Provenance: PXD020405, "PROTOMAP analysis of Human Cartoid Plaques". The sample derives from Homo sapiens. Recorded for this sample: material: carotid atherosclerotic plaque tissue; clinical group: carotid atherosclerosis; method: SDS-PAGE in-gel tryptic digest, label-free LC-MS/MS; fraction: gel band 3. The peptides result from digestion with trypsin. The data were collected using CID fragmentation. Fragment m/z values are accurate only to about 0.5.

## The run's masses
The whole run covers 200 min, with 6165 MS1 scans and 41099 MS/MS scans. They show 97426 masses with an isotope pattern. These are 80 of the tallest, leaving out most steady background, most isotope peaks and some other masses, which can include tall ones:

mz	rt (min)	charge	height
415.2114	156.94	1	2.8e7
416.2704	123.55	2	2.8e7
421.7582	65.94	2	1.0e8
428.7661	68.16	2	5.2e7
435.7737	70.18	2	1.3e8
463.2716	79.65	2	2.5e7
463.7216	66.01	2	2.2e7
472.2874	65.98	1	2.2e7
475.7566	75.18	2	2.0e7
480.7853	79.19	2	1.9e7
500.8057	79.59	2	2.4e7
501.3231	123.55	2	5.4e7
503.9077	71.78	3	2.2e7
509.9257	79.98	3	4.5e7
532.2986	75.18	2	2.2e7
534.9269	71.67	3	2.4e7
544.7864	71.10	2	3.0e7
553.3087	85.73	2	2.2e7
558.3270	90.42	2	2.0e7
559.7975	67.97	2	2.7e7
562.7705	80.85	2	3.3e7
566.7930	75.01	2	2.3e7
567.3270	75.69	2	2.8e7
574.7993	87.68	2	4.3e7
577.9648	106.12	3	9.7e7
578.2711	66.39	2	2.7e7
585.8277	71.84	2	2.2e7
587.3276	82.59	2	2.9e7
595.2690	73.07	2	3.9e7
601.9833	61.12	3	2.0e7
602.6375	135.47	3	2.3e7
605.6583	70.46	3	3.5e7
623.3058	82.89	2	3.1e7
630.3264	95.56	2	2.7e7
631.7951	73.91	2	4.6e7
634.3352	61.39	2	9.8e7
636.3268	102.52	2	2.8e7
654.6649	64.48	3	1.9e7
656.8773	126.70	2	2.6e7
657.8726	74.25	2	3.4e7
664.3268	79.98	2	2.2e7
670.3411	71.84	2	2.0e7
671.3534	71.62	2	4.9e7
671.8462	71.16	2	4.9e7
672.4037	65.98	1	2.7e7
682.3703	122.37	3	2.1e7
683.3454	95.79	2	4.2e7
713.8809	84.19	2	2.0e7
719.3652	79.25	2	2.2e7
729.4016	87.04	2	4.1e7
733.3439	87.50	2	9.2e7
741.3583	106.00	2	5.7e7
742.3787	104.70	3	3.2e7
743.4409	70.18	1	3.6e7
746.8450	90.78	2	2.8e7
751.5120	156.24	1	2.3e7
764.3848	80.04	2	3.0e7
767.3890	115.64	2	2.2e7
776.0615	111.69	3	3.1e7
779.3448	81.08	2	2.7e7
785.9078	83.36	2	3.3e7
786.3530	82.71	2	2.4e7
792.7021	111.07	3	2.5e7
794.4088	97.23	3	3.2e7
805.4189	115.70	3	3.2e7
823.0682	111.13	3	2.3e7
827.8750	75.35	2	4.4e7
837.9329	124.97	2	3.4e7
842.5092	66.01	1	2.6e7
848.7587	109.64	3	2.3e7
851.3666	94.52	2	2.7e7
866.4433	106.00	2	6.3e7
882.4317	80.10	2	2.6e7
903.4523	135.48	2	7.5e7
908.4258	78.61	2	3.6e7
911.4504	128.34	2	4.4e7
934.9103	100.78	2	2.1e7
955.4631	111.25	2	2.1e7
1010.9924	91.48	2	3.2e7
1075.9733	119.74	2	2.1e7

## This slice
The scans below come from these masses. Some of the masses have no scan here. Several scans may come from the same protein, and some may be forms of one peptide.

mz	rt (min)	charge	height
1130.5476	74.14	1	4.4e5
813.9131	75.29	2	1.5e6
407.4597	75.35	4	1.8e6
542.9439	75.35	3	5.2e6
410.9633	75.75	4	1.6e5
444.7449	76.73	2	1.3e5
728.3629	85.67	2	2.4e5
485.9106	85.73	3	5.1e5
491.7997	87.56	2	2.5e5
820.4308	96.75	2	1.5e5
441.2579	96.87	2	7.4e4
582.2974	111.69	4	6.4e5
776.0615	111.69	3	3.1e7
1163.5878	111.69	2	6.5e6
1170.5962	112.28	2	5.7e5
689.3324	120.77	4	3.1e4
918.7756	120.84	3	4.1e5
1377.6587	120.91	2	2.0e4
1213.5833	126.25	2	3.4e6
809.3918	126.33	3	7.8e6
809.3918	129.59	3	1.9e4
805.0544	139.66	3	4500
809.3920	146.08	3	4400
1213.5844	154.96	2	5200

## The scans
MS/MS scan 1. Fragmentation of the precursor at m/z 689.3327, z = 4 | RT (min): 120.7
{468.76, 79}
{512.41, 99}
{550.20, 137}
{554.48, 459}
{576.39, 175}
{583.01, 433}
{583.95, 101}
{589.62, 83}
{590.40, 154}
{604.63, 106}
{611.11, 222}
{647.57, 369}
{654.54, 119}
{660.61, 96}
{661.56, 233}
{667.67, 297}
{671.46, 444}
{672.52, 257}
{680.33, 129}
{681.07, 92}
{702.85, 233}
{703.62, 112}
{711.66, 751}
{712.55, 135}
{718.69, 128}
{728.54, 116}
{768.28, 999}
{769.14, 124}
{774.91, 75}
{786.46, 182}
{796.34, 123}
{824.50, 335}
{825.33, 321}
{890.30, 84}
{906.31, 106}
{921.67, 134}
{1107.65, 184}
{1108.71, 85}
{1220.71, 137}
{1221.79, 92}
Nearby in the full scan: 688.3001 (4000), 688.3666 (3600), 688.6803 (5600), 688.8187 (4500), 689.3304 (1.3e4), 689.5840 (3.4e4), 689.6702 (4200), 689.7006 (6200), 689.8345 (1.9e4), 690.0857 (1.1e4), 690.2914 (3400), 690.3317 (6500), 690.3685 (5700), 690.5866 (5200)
Assigned peaks: 468.76: y12-H2O^3; 512.41: y13^3; 550.20: y14^3; 554.48: y9^2 or b9^2; 583.01: y10^2; 604.63: y15^3; 647.57: y11^2; 667.67: b11^2; 711.66: y12^2; 768.28: y13^2; 786.46: y19^3; 796.34: b13^2; 824.50: y14^2 or b14^2; 906.31: y15^2; 1107.65: y9 or b9; 1220.71: b10; 1221.79: b10 13C
Match: VSVLC[Propionamide]QENYLIQEGEEITC[Carbamidomethyl]KDGR (confidence 35%)
Protein: Complement factor H (CFH, P08603), if the peptide is right

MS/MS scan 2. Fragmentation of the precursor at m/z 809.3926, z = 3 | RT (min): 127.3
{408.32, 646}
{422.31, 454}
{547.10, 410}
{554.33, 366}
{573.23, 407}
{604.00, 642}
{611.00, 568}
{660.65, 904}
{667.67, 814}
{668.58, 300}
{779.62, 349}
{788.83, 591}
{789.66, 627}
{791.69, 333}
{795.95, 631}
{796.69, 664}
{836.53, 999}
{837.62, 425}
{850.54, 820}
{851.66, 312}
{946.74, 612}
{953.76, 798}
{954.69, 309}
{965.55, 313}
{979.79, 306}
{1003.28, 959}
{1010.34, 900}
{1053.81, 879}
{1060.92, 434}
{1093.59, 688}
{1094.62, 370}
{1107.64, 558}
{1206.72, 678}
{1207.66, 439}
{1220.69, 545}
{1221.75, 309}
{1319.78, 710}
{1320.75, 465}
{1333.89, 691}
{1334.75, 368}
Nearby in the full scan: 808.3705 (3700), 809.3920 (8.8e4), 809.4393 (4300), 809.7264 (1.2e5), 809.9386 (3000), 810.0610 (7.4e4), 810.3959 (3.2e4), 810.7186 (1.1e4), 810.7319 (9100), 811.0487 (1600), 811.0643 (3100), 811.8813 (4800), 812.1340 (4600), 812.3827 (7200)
Assigned peaks: 408.32: y3; 604.00: y10^2; 611.00: b10^2; 660.65: y11^2; 667.67: b11^2; 795.95: b13^2; 836.53: y7; 837.62: y7 13C; 953.76: b16^2; 965.55: y8; 1010.34: b17^2; 1060.92: b18^2; 1093.59: y9; 1094.62: y9 13C; 1107.64: b9; 1206.72: y10; 1207.66: y10 13C; 1220.69: b10; 1221.75: b10 13C; 1319.78: y11; 1320.75: y11 13C; 1333.89: b11; 1334.75: b11 13C
Match: VSVLC[Carbamidomethyl]QE[Methyl]NYLIQEGEEITC[Carbamidomethyl]K (confidence 20%); alternatively VSVLC[Carbamidomethyl]QENYLIQE[Methyl]GEEITC[Carbamidomethyl]K (confidence 10%)
Same sequence; the site is what is uncertain.
Protein: Complement factor H (CFH, P08603), if the peptide is right

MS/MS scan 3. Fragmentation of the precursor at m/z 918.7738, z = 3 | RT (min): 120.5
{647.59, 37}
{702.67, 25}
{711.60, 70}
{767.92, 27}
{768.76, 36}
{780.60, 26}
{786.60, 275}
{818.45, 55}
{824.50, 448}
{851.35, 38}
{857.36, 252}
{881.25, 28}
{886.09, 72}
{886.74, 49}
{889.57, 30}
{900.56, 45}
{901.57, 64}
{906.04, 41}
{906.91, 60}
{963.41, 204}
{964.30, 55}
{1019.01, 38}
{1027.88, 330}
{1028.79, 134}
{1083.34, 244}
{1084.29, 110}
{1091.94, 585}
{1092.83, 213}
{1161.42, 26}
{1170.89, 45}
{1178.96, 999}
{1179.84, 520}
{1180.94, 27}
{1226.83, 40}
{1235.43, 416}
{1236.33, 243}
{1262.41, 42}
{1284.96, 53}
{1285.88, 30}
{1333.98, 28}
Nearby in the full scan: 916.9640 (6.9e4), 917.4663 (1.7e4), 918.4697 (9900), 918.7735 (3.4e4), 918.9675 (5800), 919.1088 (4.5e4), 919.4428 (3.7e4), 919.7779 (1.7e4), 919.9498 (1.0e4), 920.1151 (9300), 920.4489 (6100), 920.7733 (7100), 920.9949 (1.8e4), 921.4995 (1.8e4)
Assigned peaks: 711.60: y12^2; 767.92: y13^2; 824.50: y14^2 or b14^2; 906.04: y15^2; 963.41: y16^2; 1027.88: y17^2; 1083.34: y18-NH3^2; 1091.94: y18^2; 1178.96: y19^2; 1235.43: y20^2
Match: VSVLC[Propionamide]QENYLIQEGEEITC[Carbamidomethyl]KDGR (confidence 90%)
Protein: Complement factor H (CFH, P08603)

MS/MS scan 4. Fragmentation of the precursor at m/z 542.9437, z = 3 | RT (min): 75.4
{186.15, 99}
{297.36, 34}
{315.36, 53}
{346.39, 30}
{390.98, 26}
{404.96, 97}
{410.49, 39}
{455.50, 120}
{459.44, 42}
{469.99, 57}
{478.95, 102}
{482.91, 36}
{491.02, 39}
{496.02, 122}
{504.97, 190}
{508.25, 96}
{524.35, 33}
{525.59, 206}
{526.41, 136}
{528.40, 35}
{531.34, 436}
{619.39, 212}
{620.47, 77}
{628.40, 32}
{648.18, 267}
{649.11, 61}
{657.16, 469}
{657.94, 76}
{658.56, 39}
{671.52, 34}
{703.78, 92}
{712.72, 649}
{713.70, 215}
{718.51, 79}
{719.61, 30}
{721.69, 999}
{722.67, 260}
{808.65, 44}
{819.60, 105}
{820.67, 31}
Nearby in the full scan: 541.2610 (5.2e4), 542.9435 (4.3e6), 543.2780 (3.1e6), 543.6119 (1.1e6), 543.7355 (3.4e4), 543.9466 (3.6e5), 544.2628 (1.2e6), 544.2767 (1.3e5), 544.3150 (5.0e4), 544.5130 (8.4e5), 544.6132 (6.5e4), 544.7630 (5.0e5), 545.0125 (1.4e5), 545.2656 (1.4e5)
Assigned peaks: 186.15: b2; 297.36: b3-H2O; 315.36: b3; 346.39: y3; 404.96: b7^2; 410.49: y7^2; 455.50: b8^2; 459.44: y4; 478.95: y8^2; 496.02: b9-H2O^2; 504.97: b9^2; 619.39: y5; 620.47: y5 13C; 628.40: y10^2; 648.18: y11-H2O^2; 657.16: y11^2; 671.52: b6; 712.72: y12-H2O^2; 718.51: y6; 719.61: y6 13C; 721.69: y12^2; 808.65: b7; 819.60: y7; 820.67: y7 13C
Match: GKEGWIHTVC[Carbamidomethyl]INGR (confidence 99%)
Protein: Complement factor H (CFH, P08603)

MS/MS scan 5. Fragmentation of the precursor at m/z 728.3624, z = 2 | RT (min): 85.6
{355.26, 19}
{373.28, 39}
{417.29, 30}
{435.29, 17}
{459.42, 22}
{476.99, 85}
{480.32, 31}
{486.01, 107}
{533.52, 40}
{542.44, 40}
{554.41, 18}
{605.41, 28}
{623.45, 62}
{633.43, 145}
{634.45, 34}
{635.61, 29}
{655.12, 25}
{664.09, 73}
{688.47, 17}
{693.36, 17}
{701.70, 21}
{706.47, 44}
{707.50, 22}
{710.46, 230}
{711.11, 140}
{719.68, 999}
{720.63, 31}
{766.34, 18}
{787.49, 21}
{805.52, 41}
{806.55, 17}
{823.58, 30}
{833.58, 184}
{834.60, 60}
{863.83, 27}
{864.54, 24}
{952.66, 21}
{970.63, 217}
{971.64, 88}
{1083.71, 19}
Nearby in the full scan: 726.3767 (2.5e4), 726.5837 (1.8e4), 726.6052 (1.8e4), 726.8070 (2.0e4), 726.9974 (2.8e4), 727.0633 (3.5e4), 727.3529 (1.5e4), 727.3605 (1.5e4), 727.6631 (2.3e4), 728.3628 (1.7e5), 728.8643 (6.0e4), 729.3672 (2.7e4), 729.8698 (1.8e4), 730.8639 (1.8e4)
Assigned peaks: 355.26: b3-H2O; 373.28: b3; 417.29: y7^2; 459.42: y4; 476.99: y8-H2O^2; 486.01: y8^2; 542.44: y9^2; 605.41: b5-H2O; 623.45: b5; 633.43: y5; 634.45: y5 13C; 664.09: y11^2; 706.47: b6-H2O; 707.50: b6-H2O 13C; 719.68: precursor-H2O^2; 805.52: b7-H2O; 823.58: b7; 833.58: y7; 834.60: y7 13C; 952.66: y8-H2O; 970.63: y8; 971.64: y8 13C
Match: EGWIHTVC[Propionamide]INGR (confidence 85%)
Protein: Complement factor H (CFH, P08603)

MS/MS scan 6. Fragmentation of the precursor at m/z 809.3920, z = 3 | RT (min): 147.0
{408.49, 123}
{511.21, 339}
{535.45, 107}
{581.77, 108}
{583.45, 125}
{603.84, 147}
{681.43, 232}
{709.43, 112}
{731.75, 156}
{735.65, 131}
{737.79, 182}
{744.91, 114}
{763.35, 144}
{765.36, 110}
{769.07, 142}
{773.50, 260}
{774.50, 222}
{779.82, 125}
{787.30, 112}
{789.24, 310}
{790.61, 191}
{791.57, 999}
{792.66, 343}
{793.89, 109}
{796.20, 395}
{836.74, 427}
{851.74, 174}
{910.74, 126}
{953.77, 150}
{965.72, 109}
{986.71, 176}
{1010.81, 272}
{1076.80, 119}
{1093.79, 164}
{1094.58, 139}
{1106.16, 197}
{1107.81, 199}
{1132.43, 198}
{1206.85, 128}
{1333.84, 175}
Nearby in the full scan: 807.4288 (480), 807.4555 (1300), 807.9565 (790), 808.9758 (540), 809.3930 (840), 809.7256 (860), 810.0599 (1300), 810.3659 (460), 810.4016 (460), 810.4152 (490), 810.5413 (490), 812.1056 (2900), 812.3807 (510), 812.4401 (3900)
Assigned peaks: 535.45: y4; 789.24: b13^2; 1093.79: b9; 1107.81: y9; 1206.85: b10; 1333.84: y11
Match: VSVLC[Carbamidomethyl]QENYLIQEGEEITC[Propionamide]K (confidence 35%)
Protein: Complement factor H (CFH, P08603), if the peptide is right

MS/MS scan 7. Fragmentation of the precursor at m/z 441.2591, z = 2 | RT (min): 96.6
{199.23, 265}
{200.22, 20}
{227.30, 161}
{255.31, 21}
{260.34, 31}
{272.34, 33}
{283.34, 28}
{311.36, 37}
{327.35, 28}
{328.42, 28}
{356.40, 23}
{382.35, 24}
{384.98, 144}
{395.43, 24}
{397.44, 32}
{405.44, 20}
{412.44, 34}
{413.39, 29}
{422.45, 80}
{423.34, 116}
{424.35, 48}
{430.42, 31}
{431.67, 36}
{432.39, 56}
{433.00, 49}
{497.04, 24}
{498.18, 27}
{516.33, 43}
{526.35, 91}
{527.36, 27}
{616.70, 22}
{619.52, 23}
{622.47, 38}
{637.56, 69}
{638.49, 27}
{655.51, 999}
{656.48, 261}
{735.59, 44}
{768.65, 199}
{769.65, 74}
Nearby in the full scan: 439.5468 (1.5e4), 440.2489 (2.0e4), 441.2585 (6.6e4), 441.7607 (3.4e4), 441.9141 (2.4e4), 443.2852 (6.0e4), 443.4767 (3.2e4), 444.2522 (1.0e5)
Assigned peaks: 199.23: a2; 227.30: b2; 260.34: y2; 356.40: b3; 384.98: y6^2; 397.44: y3; 432.39: precursor-H2O^2; 526.35: y4; 527.36: y4 13C; 622.47: b5; 637.56: y5-H2O; 655.51: y5; 656.48: y5 13C; 735.59: b6; 768.65: y6; 769.65: y6 13C
Match: ILEEHLK (confidence 99%)
Protein: Complement factor H (CFH, P08603)

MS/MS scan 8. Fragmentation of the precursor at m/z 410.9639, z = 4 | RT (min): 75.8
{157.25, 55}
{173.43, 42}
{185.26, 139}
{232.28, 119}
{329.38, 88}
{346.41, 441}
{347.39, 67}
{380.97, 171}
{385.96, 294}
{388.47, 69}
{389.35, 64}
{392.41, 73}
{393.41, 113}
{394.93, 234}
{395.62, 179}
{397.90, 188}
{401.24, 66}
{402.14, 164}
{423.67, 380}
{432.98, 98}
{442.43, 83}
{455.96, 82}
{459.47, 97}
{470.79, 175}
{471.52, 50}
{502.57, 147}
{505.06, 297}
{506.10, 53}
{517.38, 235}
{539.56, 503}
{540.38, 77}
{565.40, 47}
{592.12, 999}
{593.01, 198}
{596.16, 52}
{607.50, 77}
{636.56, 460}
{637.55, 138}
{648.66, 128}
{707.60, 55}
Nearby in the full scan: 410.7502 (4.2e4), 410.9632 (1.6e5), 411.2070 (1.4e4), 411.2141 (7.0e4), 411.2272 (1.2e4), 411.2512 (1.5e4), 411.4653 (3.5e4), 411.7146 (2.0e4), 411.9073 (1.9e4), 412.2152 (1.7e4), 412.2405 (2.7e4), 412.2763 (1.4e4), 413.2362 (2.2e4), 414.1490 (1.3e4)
Assigned peaks: 157.25: y1-H2O; 232.28: y2; 329.38: y3-NH3; 346.41: y3; 432.98: b11^3; 442.43: y4-NH3; 459.47: y4; 505.06: b9^2; 592.12: b10^2; 648.66: b11^2
Match: GKEGWIHTVC[Propionamide]INGR (confidence 35%)
Protein: Complement factor H (CFH, P08603), if the peptide is right

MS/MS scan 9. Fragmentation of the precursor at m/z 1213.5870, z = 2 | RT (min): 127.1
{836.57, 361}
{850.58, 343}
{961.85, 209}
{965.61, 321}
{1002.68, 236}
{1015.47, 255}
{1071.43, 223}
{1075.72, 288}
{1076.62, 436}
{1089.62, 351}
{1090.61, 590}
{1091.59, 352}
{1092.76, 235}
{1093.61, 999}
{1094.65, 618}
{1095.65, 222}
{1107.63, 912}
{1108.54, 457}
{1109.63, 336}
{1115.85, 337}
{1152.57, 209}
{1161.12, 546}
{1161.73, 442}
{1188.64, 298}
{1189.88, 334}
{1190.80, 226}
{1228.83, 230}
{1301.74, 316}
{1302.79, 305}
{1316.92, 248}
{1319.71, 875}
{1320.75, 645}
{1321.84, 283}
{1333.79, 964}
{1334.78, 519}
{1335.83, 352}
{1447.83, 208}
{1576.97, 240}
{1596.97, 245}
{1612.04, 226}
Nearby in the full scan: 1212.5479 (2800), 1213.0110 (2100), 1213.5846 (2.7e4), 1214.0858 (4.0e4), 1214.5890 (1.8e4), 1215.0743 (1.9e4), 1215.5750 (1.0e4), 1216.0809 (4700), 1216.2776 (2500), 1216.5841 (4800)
Assigned peaks: 850.58: y7; 1071.43: y17^2; 1075.72: b9-H2O; 1076.62: b9-NH3; 1093.61: b9; 1094.65: b9 13C; 1107.63: y9; 1108.54: y9 13C; 1188.64: b10-H2O; 1301.74: b11-H2O; 1302.79: b11-H2O 13C; 1319.71: b11; 1320.75: b11 13C; 1333.79: y11; 1334.78: y11 13C; 1447.83: b12; 1576.97: b13
Match: VSVLC[Carbamidomethyl]QENYLIQEGEE[Methyl]ITC[Carbamidomethyl]K (confidence 15%); alternatively VSVLC[Carbamidomethyl]QENYLIQEGE[Methyl]EITC[Carbamidomethyl]K (confidence 15%); alternatively VSVLC[Carbamidomethyl]QENYLIQE[Methyl]GEEITC[Carbamidomethyl]K (confidence 5%)
Same sequence; the site is what is uncertain.
Protein: Complement factor H (CFH, P08603), if the peptide is right

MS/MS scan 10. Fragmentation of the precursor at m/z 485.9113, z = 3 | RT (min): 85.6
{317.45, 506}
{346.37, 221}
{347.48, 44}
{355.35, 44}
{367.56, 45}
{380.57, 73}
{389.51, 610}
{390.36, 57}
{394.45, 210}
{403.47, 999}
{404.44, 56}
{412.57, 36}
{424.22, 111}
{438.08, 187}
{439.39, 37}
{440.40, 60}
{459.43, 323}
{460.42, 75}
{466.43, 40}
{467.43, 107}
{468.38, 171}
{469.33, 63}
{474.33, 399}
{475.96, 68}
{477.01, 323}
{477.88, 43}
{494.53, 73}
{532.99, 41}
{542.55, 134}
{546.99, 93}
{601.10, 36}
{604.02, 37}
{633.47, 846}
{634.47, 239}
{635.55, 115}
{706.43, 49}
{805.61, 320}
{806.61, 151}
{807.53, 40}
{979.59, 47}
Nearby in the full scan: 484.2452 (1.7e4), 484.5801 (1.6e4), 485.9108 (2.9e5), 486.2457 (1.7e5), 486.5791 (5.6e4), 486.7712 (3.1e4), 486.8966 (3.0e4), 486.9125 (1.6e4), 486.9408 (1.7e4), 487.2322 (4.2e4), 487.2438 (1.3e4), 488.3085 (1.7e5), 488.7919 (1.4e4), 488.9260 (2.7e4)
Assigned peaks: 317.45: y5^2; 346.37: y3; 355.35: b3-H2O; 403.47: b7-H2O^2; 412.57: b7^2; 424.22: y10^3; 459.43: y4; 460.42: y4 13C; 468.38: b4-H2O; 469.33: b4-H2O 13C; 477.01: y8-H2O^2; 542.55: y9^2; 546.99: b9-H2O^2; 604.02: b10-H2O^2; 633.47: y5; 634.47: y5 13C; 706.43: b6-H2O; 979.59: b8-H2O
Match: EGWIHTVC[Propionamide]INGR (confidence 40%)
Protein: Complement factor H (CFH, P08603), if the peptide is right

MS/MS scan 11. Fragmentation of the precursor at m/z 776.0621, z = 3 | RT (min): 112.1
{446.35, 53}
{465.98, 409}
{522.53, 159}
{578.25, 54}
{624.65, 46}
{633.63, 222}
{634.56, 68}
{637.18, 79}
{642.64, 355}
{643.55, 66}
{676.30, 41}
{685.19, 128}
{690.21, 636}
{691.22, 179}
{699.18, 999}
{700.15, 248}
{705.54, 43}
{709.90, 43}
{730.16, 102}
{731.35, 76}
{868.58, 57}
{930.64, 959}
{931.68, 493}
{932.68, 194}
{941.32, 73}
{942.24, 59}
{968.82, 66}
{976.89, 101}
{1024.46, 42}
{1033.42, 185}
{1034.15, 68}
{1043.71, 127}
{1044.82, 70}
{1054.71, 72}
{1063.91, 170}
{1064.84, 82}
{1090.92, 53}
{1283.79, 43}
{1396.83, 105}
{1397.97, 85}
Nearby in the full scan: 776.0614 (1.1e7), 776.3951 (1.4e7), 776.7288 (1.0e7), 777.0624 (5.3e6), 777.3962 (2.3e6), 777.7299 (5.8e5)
Assigned peaks: 446.35: y4; 465.98: y8^2; 522.53: y9^2; 633.63: b11-H2O^2; 637.18: y11^2; 642.64: b11^2; 690.21: b12-H2O^2; 699.18: b12^2; 705.54: y6; 730.16: y12^2; 868.58: b8; 930.64: y8; 931.68: y8 13C; 941.32: b16^2; 976.89: b17^2; 1033.42: b18^2; 1043.71: y9; 1044.82: y9 13C; 1054.71: b9; 1063.91: y18^2; 1090.92: b19^2; 1283.79: b11; 1396.83: b12; 1397.97: b12 13C
Match: SITC[Carbamidomethyl]IHGVWTQLPQC[Carbamidomethyl]VAIDK (confidence 99%)
Protein: Complement factor H (CFH, P08603)

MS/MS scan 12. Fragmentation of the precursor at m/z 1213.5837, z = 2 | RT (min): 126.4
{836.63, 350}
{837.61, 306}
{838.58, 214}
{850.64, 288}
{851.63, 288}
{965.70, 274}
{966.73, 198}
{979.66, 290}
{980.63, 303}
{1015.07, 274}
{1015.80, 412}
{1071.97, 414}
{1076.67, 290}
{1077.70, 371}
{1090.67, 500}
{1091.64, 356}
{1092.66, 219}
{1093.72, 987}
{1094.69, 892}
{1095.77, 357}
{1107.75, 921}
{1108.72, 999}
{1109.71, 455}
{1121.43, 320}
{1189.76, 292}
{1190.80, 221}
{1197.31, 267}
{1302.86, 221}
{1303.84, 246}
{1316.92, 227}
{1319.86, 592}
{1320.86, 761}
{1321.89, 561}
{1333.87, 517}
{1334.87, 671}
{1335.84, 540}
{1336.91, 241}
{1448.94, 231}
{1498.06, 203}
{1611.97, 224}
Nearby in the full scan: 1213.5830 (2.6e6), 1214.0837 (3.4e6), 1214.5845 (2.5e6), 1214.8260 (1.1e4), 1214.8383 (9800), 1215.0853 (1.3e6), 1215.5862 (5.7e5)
Assigned peaks: 836.63: y7; 979.66: y8; 1076.67: b9-NH3; 1093.72: b9; 1107.75: y9; 1189.76: b10-NH3; 1190.80: b10-NH3 13C; 1302.86: b11-NH3; 1316.92: y11-NH3; 1319.86: b11; 1333.87: y11
Match: VSVLC[Carbamidomethyl]QENYLIQE[Methyl]GEEITC[Carbamidomethyl]K (confidence 15%); alternatively VSVLC[Carbamidomethyl]QENYLIQEGE[Methyl]EITC[Carbamidomethyl]K (confidence 5%); alternatively VSVLC[Carbamidomethyl]QENYLIQEGEE[Methyl]ITC[Carbamidomethyl]K (confidence 5%); alternatively VSVLC[Carbamidomethyl]QE[Methyl]NYLIQEGEEITC[Carbamidomethyl]K (confidence 5%)
Same sequence; the site is what is uncertain.
Protein: Complement factor H (CFH, P08603), if the peptide is right

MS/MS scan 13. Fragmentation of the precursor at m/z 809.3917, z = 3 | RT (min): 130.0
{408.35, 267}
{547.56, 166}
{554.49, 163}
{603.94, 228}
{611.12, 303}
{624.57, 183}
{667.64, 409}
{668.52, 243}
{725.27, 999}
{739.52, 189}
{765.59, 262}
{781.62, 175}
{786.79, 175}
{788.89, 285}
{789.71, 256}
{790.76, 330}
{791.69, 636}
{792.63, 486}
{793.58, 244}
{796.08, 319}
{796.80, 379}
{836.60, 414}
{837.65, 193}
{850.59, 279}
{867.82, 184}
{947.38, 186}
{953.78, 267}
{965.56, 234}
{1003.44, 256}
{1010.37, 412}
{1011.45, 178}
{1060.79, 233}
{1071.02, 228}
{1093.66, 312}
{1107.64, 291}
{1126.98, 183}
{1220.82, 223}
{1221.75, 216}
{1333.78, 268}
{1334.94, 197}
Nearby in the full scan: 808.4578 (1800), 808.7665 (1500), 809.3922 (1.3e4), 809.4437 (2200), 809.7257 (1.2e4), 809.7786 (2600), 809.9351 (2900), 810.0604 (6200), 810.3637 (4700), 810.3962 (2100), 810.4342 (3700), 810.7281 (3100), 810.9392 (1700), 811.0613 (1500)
Assigned peaks: 408.35: y3; 547.56: y9^2; 554.49: b9^2; 603.94: y10^2; 611.12: b10^2; 667.64: b11^2; 796.08: b13^2; 836.60: y7; 837.65: y7 13C; 953.78: b16^2; 965.56: y8; 1010.37: b17^2; 1060.79: b18^2; 1071.02: y17^2; 1093.66: y9; 1107.64: b9; 1220.82: b10; 1221.75: b10 13C; 1333.78: b11; 1334.94: b11 13C
Match: VSVLC[Carbamidomethyl]QE[Methyl]NYLIQEGEEITC[Carbamidomethyl]K (confidence 35%)
Protein: Complement factor H (CFH, P08603), if the peptide is right

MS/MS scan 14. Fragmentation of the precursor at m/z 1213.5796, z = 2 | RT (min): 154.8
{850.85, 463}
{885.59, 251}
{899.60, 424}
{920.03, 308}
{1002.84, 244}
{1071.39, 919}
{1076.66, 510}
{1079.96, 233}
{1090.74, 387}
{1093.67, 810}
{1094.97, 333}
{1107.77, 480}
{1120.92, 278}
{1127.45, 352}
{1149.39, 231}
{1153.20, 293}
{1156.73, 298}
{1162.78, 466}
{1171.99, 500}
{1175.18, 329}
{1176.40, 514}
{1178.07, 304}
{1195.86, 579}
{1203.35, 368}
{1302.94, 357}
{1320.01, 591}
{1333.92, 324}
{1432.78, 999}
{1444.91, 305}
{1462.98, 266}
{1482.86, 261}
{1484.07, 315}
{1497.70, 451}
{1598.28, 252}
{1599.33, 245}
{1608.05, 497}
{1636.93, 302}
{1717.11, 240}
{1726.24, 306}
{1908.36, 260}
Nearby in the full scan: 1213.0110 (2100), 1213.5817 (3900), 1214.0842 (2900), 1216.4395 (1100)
Assigned peaks: none made
Match: unidentified

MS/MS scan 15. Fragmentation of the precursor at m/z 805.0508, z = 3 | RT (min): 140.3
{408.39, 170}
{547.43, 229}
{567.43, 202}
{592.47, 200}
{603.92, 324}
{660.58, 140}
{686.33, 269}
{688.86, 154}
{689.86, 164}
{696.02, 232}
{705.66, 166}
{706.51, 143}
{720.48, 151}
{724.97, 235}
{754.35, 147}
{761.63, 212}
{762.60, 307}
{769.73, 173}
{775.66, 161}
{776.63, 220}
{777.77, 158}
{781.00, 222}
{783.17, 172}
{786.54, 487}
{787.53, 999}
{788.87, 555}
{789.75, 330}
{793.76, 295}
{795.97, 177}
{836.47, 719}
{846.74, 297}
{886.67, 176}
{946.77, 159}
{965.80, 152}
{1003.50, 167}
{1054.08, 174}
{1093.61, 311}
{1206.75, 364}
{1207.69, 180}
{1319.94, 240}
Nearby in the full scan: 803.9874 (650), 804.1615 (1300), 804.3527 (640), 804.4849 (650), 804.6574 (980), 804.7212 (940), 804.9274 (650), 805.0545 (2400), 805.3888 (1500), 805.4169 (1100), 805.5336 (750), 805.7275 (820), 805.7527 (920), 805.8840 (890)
Assigned peaks: 408.39: y3; 547.43: y9^2; 603.92: y10^2; 660.58: y11^2; 724.97: b12^2; 836.47: y7; 1003.50: b17^2; 1054.08: b18^2; 1093.61: y9; 1206.75: y10
Match: VSVLC[Carbamidomethyl]QEN[Deamidated]YLIQEGEEITC[Carbamidomethyl]K (confidence 55%); alternatively VSVLC[Carbamidomethyl]Q[Deamidated]ENYLIQEGEEITC[Carbamidomethyl]K (confidence 25%)
Same sequence; the site is what is uncertain.
Protein: Complement factor H (CFH, P08603), if the peptide is right

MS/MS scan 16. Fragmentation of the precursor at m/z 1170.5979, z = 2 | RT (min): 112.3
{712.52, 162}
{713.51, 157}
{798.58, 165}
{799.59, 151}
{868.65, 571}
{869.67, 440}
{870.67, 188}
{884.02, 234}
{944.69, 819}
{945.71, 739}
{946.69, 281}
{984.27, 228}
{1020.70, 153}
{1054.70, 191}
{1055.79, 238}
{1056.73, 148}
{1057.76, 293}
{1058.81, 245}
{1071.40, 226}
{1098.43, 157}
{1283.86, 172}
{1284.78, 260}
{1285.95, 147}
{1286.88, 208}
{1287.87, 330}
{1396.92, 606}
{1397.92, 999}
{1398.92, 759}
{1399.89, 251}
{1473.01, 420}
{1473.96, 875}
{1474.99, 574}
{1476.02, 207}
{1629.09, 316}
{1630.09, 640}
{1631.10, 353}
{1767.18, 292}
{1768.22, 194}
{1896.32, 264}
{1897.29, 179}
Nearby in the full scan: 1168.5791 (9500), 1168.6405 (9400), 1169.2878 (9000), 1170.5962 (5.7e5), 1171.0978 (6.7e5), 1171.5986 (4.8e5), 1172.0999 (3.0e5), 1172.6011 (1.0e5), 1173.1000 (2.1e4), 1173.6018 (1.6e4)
Assigned peaks: 712.52: b6; 868.65: b8; 944.69: y8; 1054.70: b9; 1057.76: y9; 1058.81: y9 13C; 1283.86: b11; 1286.88: y11; 1396.92: b12; 1473.01: y12; 1629.09: y14
Match: SITC[Carbamidomethyl]IHGVWTQLPQC[Propionamide]VAIDK (confidence 30%)
Protein: Complement factor H (CFH, P08603), if the peptide is right

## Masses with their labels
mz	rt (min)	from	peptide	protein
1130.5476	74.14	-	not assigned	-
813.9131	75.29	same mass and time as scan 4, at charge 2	GKEGWIHTVC[Carbamidomethyl]INGR	CFH
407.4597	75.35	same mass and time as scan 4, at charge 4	GKEGWIHTVC[Carbamidomethyl]INGR	CFH
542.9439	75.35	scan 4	GKEGWIHTVC[Carbamidomethyl]INGR	CFH
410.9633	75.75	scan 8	GKEGWIHTVC[Propionamide]INGR (only a guess)	CFH, if the peptide is right
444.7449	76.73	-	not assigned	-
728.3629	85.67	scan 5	EGWIHTVC[Propionamide]INGR	CFH
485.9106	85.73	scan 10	EGWIHTVC[Propionamide]INGR (only a guess)	CFH, if the peptide is right
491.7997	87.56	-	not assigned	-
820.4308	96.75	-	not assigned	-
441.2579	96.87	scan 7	ILEEHLK	CFH
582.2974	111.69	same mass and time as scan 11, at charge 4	SITC[Carbamidomethyl]IHGVWTQLPQC[Carbamidomethyl]VAIDK	CFH
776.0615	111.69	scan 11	SITC[Carbamidomethyl]IHGVWTQLPQC[Carbamidomethyl]VAIDK	CFH
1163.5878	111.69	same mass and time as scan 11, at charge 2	SITC[Carbamidomethyl]IHGVWTQLPQC[Carbamidomethyl]VAIDK	CFH
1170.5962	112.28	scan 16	SITC[Carbamidomethyl]IHGVWTQLPQC[Propionamide]VAIDK (only a guess)	CFH, if the peptide is right
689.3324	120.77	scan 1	VSVLC[Propionamide]QENYLIQEGEEITC[Carbamidomethyl]KDGR (only a guess)	CFH, if the peptide is right
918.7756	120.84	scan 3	VSVLC[Propionamide]QENYLIQEGEEITC[Carbamidomethyl]KDGR	CFH
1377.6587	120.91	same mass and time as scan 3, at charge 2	VSVLC[Propionamide]QENYLIQEGEEITC[Carbamidomethyl]KDGR	CFH
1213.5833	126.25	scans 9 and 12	VSVLC[Carbamidomethyl]QENYLIQE[Methyl]GEEITC[Carbamidomethyl]K (only a guess)	CFH, if the peptide is right
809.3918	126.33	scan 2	VSVLC[Carbamidomethyl]QE[Methyl]NYLIQEGEEITC[Carbamidomethyl]K (only a guess)	CFH, if the peptide is right
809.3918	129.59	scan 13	VSVLC[Carbamidomethyl]QE[Methyl]NYLIQEGEEITC[Carbamidomethyl]K (only a guess)	CFH, if the peptide is right
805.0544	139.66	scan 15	VSVLC[Carbamidomethyl]QEN[Deamidated]YLIQEGEEITC[Carbamidomethyl]K (uncertain)	CFH, if the peptide is right
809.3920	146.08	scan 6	VSVLC[Carbamidomethyl]QENYLIQEGEEITC[Propionamide]K (only a guess)	CFH, if the peptide is right
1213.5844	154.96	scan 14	not assigned	-

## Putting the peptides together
- Scans 3, 4, 5, 7 and 11: 5 peptides of Complement factor H (CFH, P08603). These scans cover residues 730-749, 760-766, 783-796 and 835-857 of its 1231 residues. Scans 1, 2, 6, 8, 9, 10, 12, 13, 15 and 16 may belong here too.